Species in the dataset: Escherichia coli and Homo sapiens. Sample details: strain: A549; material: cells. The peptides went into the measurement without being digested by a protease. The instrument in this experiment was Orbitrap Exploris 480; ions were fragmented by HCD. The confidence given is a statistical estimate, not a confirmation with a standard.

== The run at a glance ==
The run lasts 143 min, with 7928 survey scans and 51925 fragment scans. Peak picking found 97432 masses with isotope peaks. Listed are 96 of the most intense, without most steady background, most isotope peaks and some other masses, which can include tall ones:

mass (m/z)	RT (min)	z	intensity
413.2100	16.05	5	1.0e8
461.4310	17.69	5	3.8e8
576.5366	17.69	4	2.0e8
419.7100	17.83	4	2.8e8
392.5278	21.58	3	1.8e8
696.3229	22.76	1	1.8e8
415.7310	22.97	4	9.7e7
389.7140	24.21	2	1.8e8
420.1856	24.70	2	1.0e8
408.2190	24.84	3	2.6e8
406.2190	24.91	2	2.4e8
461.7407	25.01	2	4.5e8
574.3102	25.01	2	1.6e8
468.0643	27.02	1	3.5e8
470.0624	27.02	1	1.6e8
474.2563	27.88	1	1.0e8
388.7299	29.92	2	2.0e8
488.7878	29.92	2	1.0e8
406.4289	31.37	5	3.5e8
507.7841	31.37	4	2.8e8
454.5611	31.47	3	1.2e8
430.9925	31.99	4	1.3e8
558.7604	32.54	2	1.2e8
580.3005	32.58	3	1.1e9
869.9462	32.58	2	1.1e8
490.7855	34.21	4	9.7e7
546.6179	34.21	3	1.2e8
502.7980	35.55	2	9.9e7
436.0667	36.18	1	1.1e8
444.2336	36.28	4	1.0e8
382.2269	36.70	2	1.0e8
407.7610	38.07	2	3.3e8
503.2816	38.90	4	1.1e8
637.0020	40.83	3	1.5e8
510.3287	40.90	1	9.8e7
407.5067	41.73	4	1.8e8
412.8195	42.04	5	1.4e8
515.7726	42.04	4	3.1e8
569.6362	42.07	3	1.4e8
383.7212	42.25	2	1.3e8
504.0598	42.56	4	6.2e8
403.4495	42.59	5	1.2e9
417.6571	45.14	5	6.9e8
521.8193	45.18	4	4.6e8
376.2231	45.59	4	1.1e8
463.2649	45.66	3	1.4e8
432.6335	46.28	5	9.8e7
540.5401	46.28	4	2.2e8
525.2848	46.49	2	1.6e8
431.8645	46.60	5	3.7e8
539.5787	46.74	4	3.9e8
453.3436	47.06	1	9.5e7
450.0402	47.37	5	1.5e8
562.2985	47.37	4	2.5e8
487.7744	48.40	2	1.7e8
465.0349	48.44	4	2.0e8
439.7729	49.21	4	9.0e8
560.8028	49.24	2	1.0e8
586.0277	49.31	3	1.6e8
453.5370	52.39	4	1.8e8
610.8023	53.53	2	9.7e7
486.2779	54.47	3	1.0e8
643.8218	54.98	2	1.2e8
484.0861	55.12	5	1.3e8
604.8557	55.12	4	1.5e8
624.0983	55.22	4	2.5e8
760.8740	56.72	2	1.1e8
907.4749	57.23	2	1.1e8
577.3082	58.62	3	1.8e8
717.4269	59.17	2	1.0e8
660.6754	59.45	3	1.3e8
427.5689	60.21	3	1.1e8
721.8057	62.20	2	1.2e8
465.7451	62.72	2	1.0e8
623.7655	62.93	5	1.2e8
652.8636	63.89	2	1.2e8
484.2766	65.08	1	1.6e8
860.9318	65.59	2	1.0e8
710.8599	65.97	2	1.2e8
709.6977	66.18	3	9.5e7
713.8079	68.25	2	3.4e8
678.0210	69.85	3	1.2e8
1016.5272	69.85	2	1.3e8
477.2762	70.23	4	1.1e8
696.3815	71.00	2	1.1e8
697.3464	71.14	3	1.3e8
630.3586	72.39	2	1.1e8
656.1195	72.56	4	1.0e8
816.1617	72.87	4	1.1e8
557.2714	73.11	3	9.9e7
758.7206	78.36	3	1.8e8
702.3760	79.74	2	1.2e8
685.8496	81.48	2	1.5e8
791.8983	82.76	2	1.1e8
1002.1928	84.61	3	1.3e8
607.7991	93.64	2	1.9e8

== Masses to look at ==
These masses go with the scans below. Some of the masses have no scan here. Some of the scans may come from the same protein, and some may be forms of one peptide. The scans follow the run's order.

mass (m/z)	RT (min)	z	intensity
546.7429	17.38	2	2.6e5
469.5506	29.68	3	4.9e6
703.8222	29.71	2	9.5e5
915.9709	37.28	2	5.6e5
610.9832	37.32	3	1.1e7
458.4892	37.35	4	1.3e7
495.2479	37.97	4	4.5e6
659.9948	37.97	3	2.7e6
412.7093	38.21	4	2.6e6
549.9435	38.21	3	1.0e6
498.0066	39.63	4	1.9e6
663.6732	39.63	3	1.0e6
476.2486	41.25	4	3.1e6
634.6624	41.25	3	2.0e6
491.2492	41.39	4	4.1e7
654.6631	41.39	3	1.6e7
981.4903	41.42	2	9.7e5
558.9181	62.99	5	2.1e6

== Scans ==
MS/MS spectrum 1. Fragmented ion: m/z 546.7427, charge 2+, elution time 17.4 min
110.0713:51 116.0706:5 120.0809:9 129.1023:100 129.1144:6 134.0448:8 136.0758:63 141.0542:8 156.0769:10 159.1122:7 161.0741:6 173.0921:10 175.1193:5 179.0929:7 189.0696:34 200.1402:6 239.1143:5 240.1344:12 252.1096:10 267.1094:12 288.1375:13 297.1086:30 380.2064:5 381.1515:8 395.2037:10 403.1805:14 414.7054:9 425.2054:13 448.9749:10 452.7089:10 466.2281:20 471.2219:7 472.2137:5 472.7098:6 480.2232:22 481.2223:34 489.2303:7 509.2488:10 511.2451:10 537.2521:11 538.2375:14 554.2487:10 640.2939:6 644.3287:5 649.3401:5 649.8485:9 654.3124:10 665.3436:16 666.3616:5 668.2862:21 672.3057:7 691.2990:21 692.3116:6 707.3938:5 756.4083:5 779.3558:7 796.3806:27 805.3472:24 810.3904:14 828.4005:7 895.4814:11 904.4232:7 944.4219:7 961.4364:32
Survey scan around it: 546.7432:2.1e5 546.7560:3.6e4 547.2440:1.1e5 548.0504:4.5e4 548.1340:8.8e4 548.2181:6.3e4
What each peak is: 134.04 y(1) +D; 297.11 y(2) +Y; 425.21 y(3) +K; 554.25 y(4) +E; 691.30 y(5) +H; 805.35 y(6) +N; 403.18 y(6)^2; 904.42 y(7) +V; 452.71 y(7)^2; 961.44 y(8) +G; 481.22 y(8)^2; 189.07 b(2) +MG; 288.14 b(3) +V; 668.29 b(6) +NHE; 796.38 b(7) +K; 480.22 b(8)^2 +Y; 944.42 y(8)-NH3; 472.21 y(8)-H2O^2; 472.71 y(8)-NH3^2; 779.36 b(7)-NH3; 471.22 b(8)-H2O^2; 161.07 a(2); 538.24 precursor-NH3^2; 239.11 internal HE-CO; 252.11 internal NH; 267.11 internal HE; 381.15 internal NHE; 395.20 internal HEK; 509.25 internal NHEK; 110.07 immonium H; 136.08 immonium Y
Proposed sequence: MGVNHEKYD
How sure: high

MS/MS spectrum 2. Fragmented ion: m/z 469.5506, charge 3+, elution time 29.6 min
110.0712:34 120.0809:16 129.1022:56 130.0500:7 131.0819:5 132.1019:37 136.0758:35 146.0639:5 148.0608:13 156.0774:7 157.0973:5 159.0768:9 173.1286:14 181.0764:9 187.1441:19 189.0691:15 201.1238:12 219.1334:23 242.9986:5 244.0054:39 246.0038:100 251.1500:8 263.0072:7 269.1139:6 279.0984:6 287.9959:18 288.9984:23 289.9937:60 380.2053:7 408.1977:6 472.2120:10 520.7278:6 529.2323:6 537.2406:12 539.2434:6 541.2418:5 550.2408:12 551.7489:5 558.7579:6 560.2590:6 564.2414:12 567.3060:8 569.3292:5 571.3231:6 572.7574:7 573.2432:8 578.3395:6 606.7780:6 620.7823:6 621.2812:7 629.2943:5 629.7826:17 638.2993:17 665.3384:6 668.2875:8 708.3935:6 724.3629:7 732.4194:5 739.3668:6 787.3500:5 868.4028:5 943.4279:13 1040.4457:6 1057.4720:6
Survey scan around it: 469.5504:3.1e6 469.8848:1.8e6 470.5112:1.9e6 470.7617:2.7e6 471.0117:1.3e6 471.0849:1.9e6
Against scan 1, this peptide measures about 314.16 Da heavier. The peaks in common include that scan's b(2) and b(6). Moved by the same mass, divided by the ion's charge: scan 1's y(3) to 739.37 (y(6) here), y(4) to 868.40 (y(7) here), y(6)^2 to 560.26 (y(9)^2 here), y(8)^2 to 638.30 (y(11)^2 here).
What each peak is: 132.10 y(1) +L; 219.13 y(2) +S; 739.37 y(6); 868.40 y(7) +E; 560.26 y(9)^2 +NH; 638.30 y(11)^2 +GV; 189.07 b(2) +MG; 539.24 b(5) +VNH; 668.29 b(6) +E; 201.12 y(2)-H2O; 551.75 y(9)-NH3^2; 629.29 y(11)-H2O^2; 629.78 y(11)-NH3^2; 529.23 b(9)-NH3^2; 408.20 internal GVNH; 110.07 immonium H; 136.08 immonium Y
Proposed sequence: MGVNHEKYDNSL
How sure: high

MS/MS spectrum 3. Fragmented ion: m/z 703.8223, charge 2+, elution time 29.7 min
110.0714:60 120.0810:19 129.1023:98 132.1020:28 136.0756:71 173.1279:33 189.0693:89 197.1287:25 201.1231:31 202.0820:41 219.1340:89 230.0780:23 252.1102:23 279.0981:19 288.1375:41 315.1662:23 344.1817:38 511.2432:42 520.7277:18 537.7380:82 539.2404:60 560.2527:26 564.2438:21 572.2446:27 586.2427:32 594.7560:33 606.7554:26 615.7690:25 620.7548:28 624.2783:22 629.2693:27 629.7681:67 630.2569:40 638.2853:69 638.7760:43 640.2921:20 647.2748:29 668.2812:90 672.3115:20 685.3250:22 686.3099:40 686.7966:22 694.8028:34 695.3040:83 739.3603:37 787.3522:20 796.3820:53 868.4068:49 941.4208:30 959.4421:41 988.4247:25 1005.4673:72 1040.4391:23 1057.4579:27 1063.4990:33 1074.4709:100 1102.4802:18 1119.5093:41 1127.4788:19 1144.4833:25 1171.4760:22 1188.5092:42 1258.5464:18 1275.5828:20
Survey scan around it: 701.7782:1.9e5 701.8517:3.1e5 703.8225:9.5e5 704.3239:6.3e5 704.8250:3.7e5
Same neutral mass as scan 2, at another charge and at about the same time. Recurring here: scan 2's b(2), b(5), b(6), y(1), y(2), y(6), y(7) and y(9)^2.
What each peak is: 132.10 y(1) +L; 219.13 y(2) +S; 739.36 y(6); 868.41 y(7) +E; 1005.47 y(8) +H; 1119.51 y(9) +N; 560.25 y(9)^2; 1275.58 y(11) +GV; 189.07 b(2) +MG; 288.14 b(3) +V; 539.24 b(5) +NH; 668.28 b(6) +E; 796.38 b(7) +K; 959.44 b(8) +Y; 1074.47 b(9) +D; 537.74 b(9)^2; 1188.51 b(10) +N; 594.76 b(10)^2; 201.12 y(2)-H2O; 315.17 y(3)-H2O; 1102.48 y(9)-NH3; 941.42 b(8)-H2O; 1171.48 b(10)-NH3; 586.24 b(10)-NH3^2; 629.27 b(11)-H2O^2; 629.77 b(11)-NH3^2; 511.24 a(5); 640.29 a(6); 695.30 precursor-NH3^2; 202.08 internal NS; 230.08 internal DN; 252.11 internal NH; 279.10 internal YD; 110.07 immonium H; 136.08 immonium Y
Proposed sequence: MGVNHEKYDNSL
How sure: high

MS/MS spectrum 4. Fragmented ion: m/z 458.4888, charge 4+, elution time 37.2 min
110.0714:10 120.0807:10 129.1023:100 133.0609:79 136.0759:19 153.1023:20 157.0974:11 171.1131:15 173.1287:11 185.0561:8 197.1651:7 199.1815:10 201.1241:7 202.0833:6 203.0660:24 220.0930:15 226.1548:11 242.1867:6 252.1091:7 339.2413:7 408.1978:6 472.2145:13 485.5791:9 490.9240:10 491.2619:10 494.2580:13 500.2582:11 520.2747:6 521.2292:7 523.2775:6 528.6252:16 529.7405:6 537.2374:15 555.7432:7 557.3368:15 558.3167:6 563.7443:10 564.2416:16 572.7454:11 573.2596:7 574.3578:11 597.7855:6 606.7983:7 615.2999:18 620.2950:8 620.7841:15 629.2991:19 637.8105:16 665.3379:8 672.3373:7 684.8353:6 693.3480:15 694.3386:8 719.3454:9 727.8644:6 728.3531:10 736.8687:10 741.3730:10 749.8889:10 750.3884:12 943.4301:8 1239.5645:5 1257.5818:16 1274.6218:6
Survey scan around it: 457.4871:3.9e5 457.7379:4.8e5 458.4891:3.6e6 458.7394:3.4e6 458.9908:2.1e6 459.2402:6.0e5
What each peak is: 133.06 y(1) +N; 220.09 y(2) +S; 574.36 y(5) +KII; 157.10 b(2) +GV; 408.20 b(4) +NH; 537.24 b(5) +E; 665.34 b(6) +K; 943.43 b(8) +YD; 472.21 b(8)^2; 572.75 b(10)^2 +NS; 1257.58 b(11) +L; 629.30 b(11)^2; 693.35 b(12)^2 +K; 749.89 b(13)^2 +I; 500.26 b(13)^3; 202.08 y(2)-H2O; 203.07 y(2)-NH3; 557.34 y(5)-NH3; 563.74 b(10)-H2O^2; 564.24 b(10)-NH3^2; 1239.56 b(11)-H2O; 620.30 b(11)-H2O^2; 620.78 b(11)-NH3^2; 684.84 b(12)-NH3^2; 741.37 b(13)-NH3^2; 129.10 a(2); 173.13 internal SL-CO; 201.12 internal SL; 242.19 internal LK; 252.11 internal NH; 110.07 immonium H; 136.08 immonium Y; 750.39 b(13)^2 isotope
Proposed sequence: GVNHEKYDNSLKIISN
How sure: high

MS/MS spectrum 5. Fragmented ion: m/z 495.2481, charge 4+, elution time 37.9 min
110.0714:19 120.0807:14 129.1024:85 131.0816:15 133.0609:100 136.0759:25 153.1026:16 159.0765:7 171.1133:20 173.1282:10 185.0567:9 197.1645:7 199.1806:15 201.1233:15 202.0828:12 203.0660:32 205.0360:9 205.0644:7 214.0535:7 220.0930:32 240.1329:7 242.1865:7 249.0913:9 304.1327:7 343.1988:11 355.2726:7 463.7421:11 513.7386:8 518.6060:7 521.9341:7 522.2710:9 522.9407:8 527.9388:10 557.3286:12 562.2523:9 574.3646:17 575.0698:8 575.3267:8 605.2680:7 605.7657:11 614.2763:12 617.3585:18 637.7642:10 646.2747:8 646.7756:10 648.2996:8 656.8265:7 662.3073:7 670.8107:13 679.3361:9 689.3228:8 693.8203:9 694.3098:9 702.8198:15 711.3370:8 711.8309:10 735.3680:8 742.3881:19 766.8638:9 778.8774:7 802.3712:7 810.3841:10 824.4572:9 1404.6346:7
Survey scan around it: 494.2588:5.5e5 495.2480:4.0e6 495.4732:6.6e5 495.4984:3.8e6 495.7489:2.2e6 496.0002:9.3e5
Against scan 4, this peptide measures about 147.04 Da heavier. Recurring here: scan 4's y(1), y(2) and y(5). Shifted by that mass, divided by the ion's charge: scan 4's b(2) to 304.13 (b(3) here), b(10)^2 to 646.27 (b(11)^2 here), b(11) to 1404.63 (b(12) here), b(11)^2 to 702.82 (b(12)^2 here), b(12)^2 to 766.86 (b(13)^2 here).
What each peak is: 133.06 y(1) +N; 220.09 y(2) +S; 574.36 y(5) +KII; 205.06 b(2) +M(+15.99)G; 304.13 b(3) +V; 646.27 b(11)^2; 1404.63 b(12) +L; 702.82 b(12)^2; 766.86 b(13)^2 +K; 202.08 y(2)-H2O; 203.07 y(2)-NH3; 557.33 y(5)-NH3; 240.13 b(3)-CH4SO; 637.76 b(11)-NH3^2; 693.82 b(12)-H2O^2; 694.31 b(12)-NH3^2; 355.27 internal LKI; 110.07 immonium H; 136.08 immonium Y; 646.78 b(11)^2 isotope
Proposed sequence: M(+15.99)GVNHEKYDNSLKIISN
How sure: fairly high

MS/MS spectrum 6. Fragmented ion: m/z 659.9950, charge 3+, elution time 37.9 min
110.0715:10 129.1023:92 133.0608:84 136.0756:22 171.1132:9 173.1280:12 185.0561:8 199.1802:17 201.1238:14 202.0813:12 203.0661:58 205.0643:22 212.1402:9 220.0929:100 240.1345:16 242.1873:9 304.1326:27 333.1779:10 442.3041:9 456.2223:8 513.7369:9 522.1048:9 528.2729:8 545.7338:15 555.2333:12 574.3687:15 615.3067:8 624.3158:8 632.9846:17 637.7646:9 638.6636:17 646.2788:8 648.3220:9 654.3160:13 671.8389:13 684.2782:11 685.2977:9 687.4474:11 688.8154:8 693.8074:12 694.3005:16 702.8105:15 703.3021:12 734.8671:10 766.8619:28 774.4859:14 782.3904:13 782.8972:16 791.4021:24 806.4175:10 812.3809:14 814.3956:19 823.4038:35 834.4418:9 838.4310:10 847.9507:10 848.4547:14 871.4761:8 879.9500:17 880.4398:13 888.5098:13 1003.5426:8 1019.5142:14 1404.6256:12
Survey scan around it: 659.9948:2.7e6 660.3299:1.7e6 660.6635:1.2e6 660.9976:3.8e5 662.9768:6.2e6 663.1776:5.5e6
The same neutral mass as scan 5, in a different charge state and at about the same time. The peaks in common include scan 5's b(2), b(3), b(11)^2, b(12), b(12)^2, b(13)^2, y(1) and y(2).
What each peak is: 133.06 y(1) +N; 220.09 y(2) +S; 333.18 y(3) +I; 687.45 y(6) +LKI; 888.51 y(8) +NS; 1003.54 y(9) +D; 205.06 b(2) +M(+15.99)G; 304.13 b(3) +V; 555.23 b(5) +NH; 684.28 b(6) +E; 812.38 b(7) +K; 545.73 b(9)^2 +YD; 646.28 b(11)^2 +NS; 1404.63 b(12) +L; 702.81 b(12)^2; 766.86 b(13)^2 +K; 823.40 b(14)^2 +I; 879.95 b(15)^2 +I; 202.08 y(2)-H2O; 203.07 y(2)-NH3; 871.48 y(8)-NH3; 240.13 b(3)-CH4SO; 637.76 b(11)-NH3^2; 693.81 b(12)-H2O^2; 694.30 b(12)-NH3^2; 814.40 b(14)-H2O^2; 638.66 precursor-CH4SO^3; 654.32 precursor-NH3^3; 173.13 internal SL-CO; 201.12 internal SL; 242.19 internal LK; 442.30 internal SLKI; 110.07 immonium H; 136.08 immonium Y
Proposed sequence: M(+15.99)GVNHEKYDNSLKIISN
How sure: high

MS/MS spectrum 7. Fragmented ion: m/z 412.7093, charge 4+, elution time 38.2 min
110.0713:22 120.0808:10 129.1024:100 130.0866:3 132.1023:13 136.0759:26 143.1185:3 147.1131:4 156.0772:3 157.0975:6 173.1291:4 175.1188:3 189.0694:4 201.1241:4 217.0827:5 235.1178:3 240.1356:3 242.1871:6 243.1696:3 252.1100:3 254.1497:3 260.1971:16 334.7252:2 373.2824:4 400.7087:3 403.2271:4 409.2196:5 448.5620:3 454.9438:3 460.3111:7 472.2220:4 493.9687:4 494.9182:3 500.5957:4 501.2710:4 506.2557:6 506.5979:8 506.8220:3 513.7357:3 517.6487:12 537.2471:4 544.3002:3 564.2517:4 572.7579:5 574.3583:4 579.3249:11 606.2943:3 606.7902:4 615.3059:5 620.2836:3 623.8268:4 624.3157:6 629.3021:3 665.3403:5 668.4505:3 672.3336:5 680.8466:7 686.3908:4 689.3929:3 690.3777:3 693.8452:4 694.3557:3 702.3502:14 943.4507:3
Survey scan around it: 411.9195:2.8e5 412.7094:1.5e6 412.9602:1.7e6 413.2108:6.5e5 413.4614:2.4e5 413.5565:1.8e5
Relative to scan 3, the neutral mass is about 241.18 Da heavier. The peaks in common include scan 3's b(2) and y(1). Shifted by that mass, divided by the ion's charge: that scan's y(2) to 460.31 (y(4) here), y(9)^2 to 680.85 (y(11)^2 here).
What each peak is: 132.10 y(1) +I; 260.20 y(2) +K; 373.28 y(3) +L; 460.31 y(4) +S; 574.36 y(5) +N; 689.39 y(6) +D; 623.83 y(10)^2; 680.85 y(11)^2 +N; 189.07 b(2) +MG; 242.19 y(2)-H2O; 243.17 y(2)-NH3; 615.31 y(10)-NH3^2; 672.33 y(11)-NH3^2; 110.07 immonium H; 136.08 immonium Y
Proposed sequence: MGVNHEKYDNSLKI
How sure: high

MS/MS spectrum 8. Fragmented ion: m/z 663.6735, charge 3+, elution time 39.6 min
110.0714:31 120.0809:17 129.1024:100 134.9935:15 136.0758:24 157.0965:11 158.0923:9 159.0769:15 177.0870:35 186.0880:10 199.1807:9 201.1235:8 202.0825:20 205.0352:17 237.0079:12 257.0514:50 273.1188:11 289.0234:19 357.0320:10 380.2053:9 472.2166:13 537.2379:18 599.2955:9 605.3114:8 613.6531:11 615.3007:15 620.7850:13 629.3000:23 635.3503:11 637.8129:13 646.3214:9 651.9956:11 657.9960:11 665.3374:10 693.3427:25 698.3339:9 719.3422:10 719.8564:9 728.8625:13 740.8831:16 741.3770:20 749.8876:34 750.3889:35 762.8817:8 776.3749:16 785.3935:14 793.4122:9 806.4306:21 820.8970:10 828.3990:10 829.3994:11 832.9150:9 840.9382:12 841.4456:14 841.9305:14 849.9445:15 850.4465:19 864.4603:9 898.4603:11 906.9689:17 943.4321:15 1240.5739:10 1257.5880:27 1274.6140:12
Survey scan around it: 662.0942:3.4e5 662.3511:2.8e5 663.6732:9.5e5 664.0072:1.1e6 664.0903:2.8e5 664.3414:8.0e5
Against scan 4, this peptide measures about 158.07 Da heavier. Recurring here: scan 4's b(5), b(6), b(8), b(8)^2, b(11), b(11)^2, b(12)^2 and b(13)^2.
What each peak is: 177.09 y(2) +AS; 157.10 b(2) +GV; 537.24 b(5) +NHE; 665.34 b(6) +K; 828.40 b(7) +Y; 943.43 b(8) +D; 472.22 b(8)^2; 1257.59 b(11) +NSL; 629.30 b(11)^2; 693.34 b(12)^2 +K; 749.89 b(13)^2 +I; 806.43 b(14)^2 +I; 849.94 b(15)^2 +S; 906.97 b(16)^2 +N; 159.08 y(2)-H2O; 273.12 y(3)-H2O; 1240.57 b(11)-NH3; 620.79 b(11)-NH3^2; 740.88 b(13)-H2O^2; 741.38 b(13)-NH3^2; 840.94 b(15)-H2O^2; 898.46 b(16)-NH3^2; 129.10 a(2); 658.00 precursor-NH3^3; 158.09 internal NA-CO; 186.09 internal NA; 201.12 internal SL; 202.08 internal NS; 110.07 immonium H; 136.08 immonium Y; 750.39 b(13)^2 isotope; 841.45 b(15)-H2O^2 isotope; 850.45 b(15)^2 isotope
Proposed sequence: GVNHEKYDNSLKIISNAS
How sure: high

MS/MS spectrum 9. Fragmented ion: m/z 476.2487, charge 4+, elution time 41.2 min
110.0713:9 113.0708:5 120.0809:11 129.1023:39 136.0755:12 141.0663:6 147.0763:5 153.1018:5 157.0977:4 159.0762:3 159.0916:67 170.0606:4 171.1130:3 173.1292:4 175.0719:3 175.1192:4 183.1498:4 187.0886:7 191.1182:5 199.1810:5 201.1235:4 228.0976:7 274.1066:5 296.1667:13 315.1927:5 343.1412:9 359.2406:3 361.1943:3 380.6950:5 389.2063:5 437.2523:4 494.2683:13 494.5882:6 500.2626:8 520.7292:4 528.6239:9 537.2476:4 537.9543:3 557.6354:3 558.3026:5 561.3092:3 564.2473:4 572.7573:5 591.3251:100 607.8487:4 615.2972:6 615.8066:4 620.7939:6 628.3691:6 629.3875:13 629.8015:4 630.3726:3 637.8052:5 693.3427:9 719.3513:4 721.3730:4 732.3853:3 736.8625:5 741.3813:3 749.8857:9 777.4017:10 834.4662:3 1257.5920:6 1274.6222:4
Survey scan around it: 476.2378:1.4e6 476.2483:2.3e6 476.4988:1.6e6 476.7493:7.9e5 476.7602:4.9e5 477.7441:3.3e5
Against scan 4, this peptide measures about 71.04 Da heavier. Recurring here: scan 4's b(2), b(5), b(10)^2, b(11), b(12)^2, b(13)^2 and b(13)^3.
What each peak is: 157.10 b(2) +GV; 537.25 b(5) +NHE; 572.76 b(10)^2; 1257.59 b(11) +L; 693.34 b(12)^2 +K; 749.89 b(13)^2 +I; 500.26 b(13)^3; 537.95 b(14)^3 +I; 274.11 y(3)-NH3; 628.37 y(6)-NH3; 520.73 b(9)-NH3^2; 564.25 b(10)-NH3^2; 620.79 b(11)-NH3^2; 741.38 b(13)-NH3^2; 129.10 a(2); 110.07 immonium H; 136.08 immonium Y
Proposed sequence: GVNHEKYDNSLKIISNA
How sure: fairly high

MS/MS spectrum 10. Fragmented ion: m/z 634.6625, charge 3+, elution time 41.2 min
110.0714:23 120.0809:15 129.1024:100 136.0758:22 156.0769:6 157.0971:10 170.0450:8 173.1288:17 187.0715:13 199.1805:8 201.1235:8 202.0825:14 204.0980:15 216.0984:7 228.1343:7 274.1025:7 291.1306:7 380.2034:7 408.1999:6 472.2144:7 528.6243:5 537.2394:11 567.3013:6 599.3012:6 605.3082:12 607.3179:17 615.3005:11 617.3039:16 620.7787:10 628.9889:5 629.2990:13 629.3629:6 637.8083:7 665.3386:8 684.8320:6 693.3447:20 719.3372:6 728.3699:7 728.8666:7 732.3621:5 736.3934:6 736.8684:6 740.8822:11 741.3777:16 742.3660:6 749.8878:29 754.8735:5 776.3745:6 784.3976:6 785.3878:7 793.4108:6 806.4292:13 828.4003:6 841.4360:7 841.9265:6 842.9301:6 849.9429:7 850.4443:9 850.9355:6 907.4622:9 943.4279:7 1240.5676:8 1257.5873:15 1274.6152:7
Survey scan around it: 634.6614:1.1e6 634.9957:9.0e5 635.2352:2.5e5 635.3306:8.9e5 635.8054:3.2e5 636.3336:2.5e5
The same neutral mass as scan 9, in a different charge state and at about the same time. Recurring here: that scan's b(2), b(5), b(11), b(12)^2 and b(13)^2.
What each peak is: 204.10 y(2) +NA; 291.13 y(3) +S; 157.10 b(2) +GV; 408.20 b(4) +NH; 537.24 b(5) +E; 665.34 b(6) +K; 828.40 b(7) +Y; 943.43 b(8) +D; 472.21 b(8)^2; 1257.59 b(11) +NSL; 629.30 b(11)^2; 693.34 b(12)^2 +K; 749.89 b(13)^2 +I; 806.43 b(14)^2 +I; 849.94 b(15)^2 +S; 187.07 y(2)-NH3; 274.10 y(3)-NH3; 1240.57 b(11)-NH3; 620.78 b(11)-NH3^2; 684.83 b(12)-NH3^2; 740.88 b(13)-H2O^2; 741.38 b(13)-NH3^2; 841.44 b(15)-NH3^2; 129.10 a(2); 380.20 a(4); 628.99 precursor-NH3^3; 173.13 internal SL-CO; 201.12 internal SL; 202.08 internal NS; 110.07 immonium H; 136.08 immonium Y; 850.44 b(15)^2 isotope
Proposed sequence: GVNHEKYDNSLKIISNA
How sure: high

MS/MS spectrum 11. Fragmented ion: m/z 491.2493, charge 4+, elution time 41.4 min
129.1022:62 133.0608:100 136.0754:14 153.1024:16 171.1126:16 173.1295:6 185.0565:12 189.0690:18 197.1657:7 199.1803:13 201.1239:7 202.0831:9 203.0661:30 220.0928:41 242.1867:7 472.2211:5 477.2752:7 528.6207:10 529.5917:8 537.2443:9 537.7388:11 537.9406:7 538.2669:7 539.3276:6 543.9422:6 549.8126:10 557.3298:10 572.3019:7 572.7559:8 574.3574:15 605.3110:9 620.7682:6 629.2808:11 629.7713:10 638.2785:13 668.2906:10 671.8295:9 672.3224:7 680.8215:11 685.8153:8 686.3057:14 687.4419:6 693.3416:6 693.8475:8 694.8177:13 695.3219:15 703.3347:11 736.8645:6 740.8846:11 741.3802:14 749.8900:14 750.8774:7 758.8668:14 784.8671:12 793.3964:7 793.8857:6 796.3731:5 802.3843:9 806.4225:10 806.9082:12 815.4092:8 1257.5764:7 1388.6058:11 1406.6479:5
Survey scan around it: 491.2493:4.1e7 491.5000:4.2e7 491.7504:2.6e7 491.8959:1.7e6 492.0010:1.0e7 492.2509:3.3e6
Relative to scan 6, the neutral mass is about 16.00 Da lighter. The peaks in common include that scan's y(1), y(2) and y(6). Shifted by that mass, divided by the ion's charge: scan 6's b(2) to 189.07, b(6) to 668.29, b(7) to 796.37, b(9)^2 to 537.74, b(11)^2 to 638.28.
What each peak is: 133.06 y(1) +N; 220.09 y(2) +S; 574.36 y(5) +KII; 687.44 y(6) +L; 189.07 b(2) +MG; 668.29 b(6); 796.37 b(7) +K; 537.74 b(9)^2 +YD; 638.28 b(11)^2 +NS; 694.82 b(12)^2 +L; 758.87 b(13)^2 +K; 815.41 b(14)^2 +I; 543.94 b(14)^3; 202.08 y(2)-H2O; 203.07 y(2)-NH3; 557.33 y(5)-NH3; 629.77 b(11)-NH3^2; 685.82 b(12)-H2O^2; 686.31 b(12)-NH3^2; 173.13 internal SL-CO; 201.12 internal SL; 242.19 internal LK; 136.08 immonium Y; 695.32 b(12)^2 isotope
Proposed sequence: MGVNHEKYDNSLKIISN
How sure: high

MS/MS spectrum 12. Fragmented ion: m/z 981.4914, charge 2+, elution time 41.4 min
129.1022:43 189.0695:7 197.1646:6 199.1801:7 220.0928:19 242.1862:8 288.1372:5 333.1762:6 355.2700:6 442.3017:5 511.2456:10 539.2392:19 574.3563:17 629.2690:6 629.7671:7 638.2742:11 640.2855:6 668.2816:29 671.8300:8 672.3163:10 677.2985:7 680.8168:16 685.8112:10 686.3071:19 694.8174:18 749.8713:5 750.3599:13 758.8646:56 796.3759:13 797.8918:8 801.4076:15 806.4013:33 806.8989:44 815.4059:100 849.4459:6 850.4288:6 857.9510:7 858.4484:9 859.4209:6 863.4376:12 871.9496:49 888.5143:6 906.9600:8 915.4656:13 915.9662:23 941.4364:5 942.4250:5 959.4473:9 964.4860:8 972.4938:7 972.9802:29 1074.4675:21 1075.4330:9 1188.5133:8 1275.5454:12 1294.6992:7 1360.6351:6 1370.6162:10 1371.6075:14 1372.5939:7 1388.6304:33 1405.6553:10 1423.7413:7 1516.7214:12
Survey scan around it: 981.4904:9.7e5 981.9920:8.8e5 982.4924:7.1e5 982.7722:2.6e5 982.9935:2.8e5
The same neutral mass as scan 11, at another charge and at about the same time. Recurring here: scan 11's b(6), b(7), b(11)^2, b(12)^2, b(13)^2, b(14)^2, y(2) and y(5).
What each peak is: 220.09 y(2) +SN; 333.18 y(3) +I; 574.36 y(5) +KI; 888.51 y(8) +NSL; 1294.70 y(11) +KYD; 1423.74 y(12) +E; 915.97 y(16)^2; 189.07 b(2) +MG; 288.14 b(3) +V; 539.24 b(5) +NH; 668.28 b(6) +E; 796.38 b(7) +K; 959.45 b(8) +Y; 1074.47 b(9) +D; 1188.51 b(10) +N; 1275.55 b(11) +S; 638.27 b(11)^2; 1388.63 b(12) +L; 694.82 b(12)^2; 1516.72 b(13) +K; 758.86 b(13)^2; 815.41 b(14)^2 +I; 871.95 b(15)^2 +I; 915.47 b(16)^2 +S; 941.44 b(8)-H2O; 629.27 b(11)-H2O^2; 629.77 b(11)-NH3^2; 1370.62 b(12)-H2O; 1371.61 b(12)-NH3; 685.81 b(12)-H2O^2; 686.31 b(12)-NH3^2; 806.40 b(14)-H2O^2; 806.90 b(14)-NH3^2; 863.44 b(15)-NH3^2; 511.25 a(5); 640.29 a(6); 1360.64 a(12); 972.49 precursor-H2O^2; 972.98 precursor-NH3^2; 242.19 internal LK; 355.27 internal LKI; 442.30 internal SLKI
Proposed sequence: MGVNHEKYDNSLKIISN
How sure: high

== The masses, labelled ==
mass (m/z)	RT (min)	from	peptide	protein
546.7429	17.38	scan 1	MGVNHEKYD	GAPDH
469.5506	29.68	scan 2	MGVNHEKYDNSL	GAPDH
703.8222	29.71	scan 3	MGVNHEKYDNSL	GAPDH
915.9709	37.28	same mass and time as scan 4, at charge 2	GVNHEKYDNSLKIISN	GAPDH
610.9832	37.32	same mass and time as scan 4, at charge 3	GVNHEKYDNSLKIISN	GAPDH
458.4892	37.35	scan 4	GVNHEKYDNSLKIISN	GAPDH
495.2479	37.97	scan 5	M(+15.99)GVNHEKYDNSLKIISN	GAPDH
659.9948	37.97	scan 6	M(+15.99)GVNHEKYDNSLKIISN	GAPDH
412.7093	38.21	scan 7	MGVNHEKYDNSLKI	GAPDH
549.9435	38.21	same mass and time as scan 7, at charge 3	MGVNHEKYDNSLKI	GAPDH
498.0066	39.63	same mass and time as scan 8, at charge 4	GVNHEKYDNSLKIISNAS	GAPDH
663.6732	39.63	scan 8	GVNHEKYDNSLKIISNAS	GAPDH
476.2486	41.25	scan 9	GVNHEKYDNSLKIISNA	GAPDH
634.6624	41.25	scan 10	GVNHEKYDNSLKIISNA	GAPDH
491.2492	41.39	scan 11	MGVNHEKYDNSLKIISN	GAPDH
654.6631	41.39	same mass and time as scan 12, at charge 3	MGVNHEKYDNSLKIISN	GAPDH
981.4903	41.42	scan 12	MGVNHEKYDNSLKIISN	GAPDH
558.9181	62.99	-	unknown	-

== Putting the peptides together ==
- Scans 1, 2, 3, 4, 5, 6, 7, 8, 9, 10, 11 and 12: 7 peptides of Glyceraldehyde-3-phosphate dehydrogenase (GAPDH, P04406). These scans cover residues 133-151 of its 335 residues.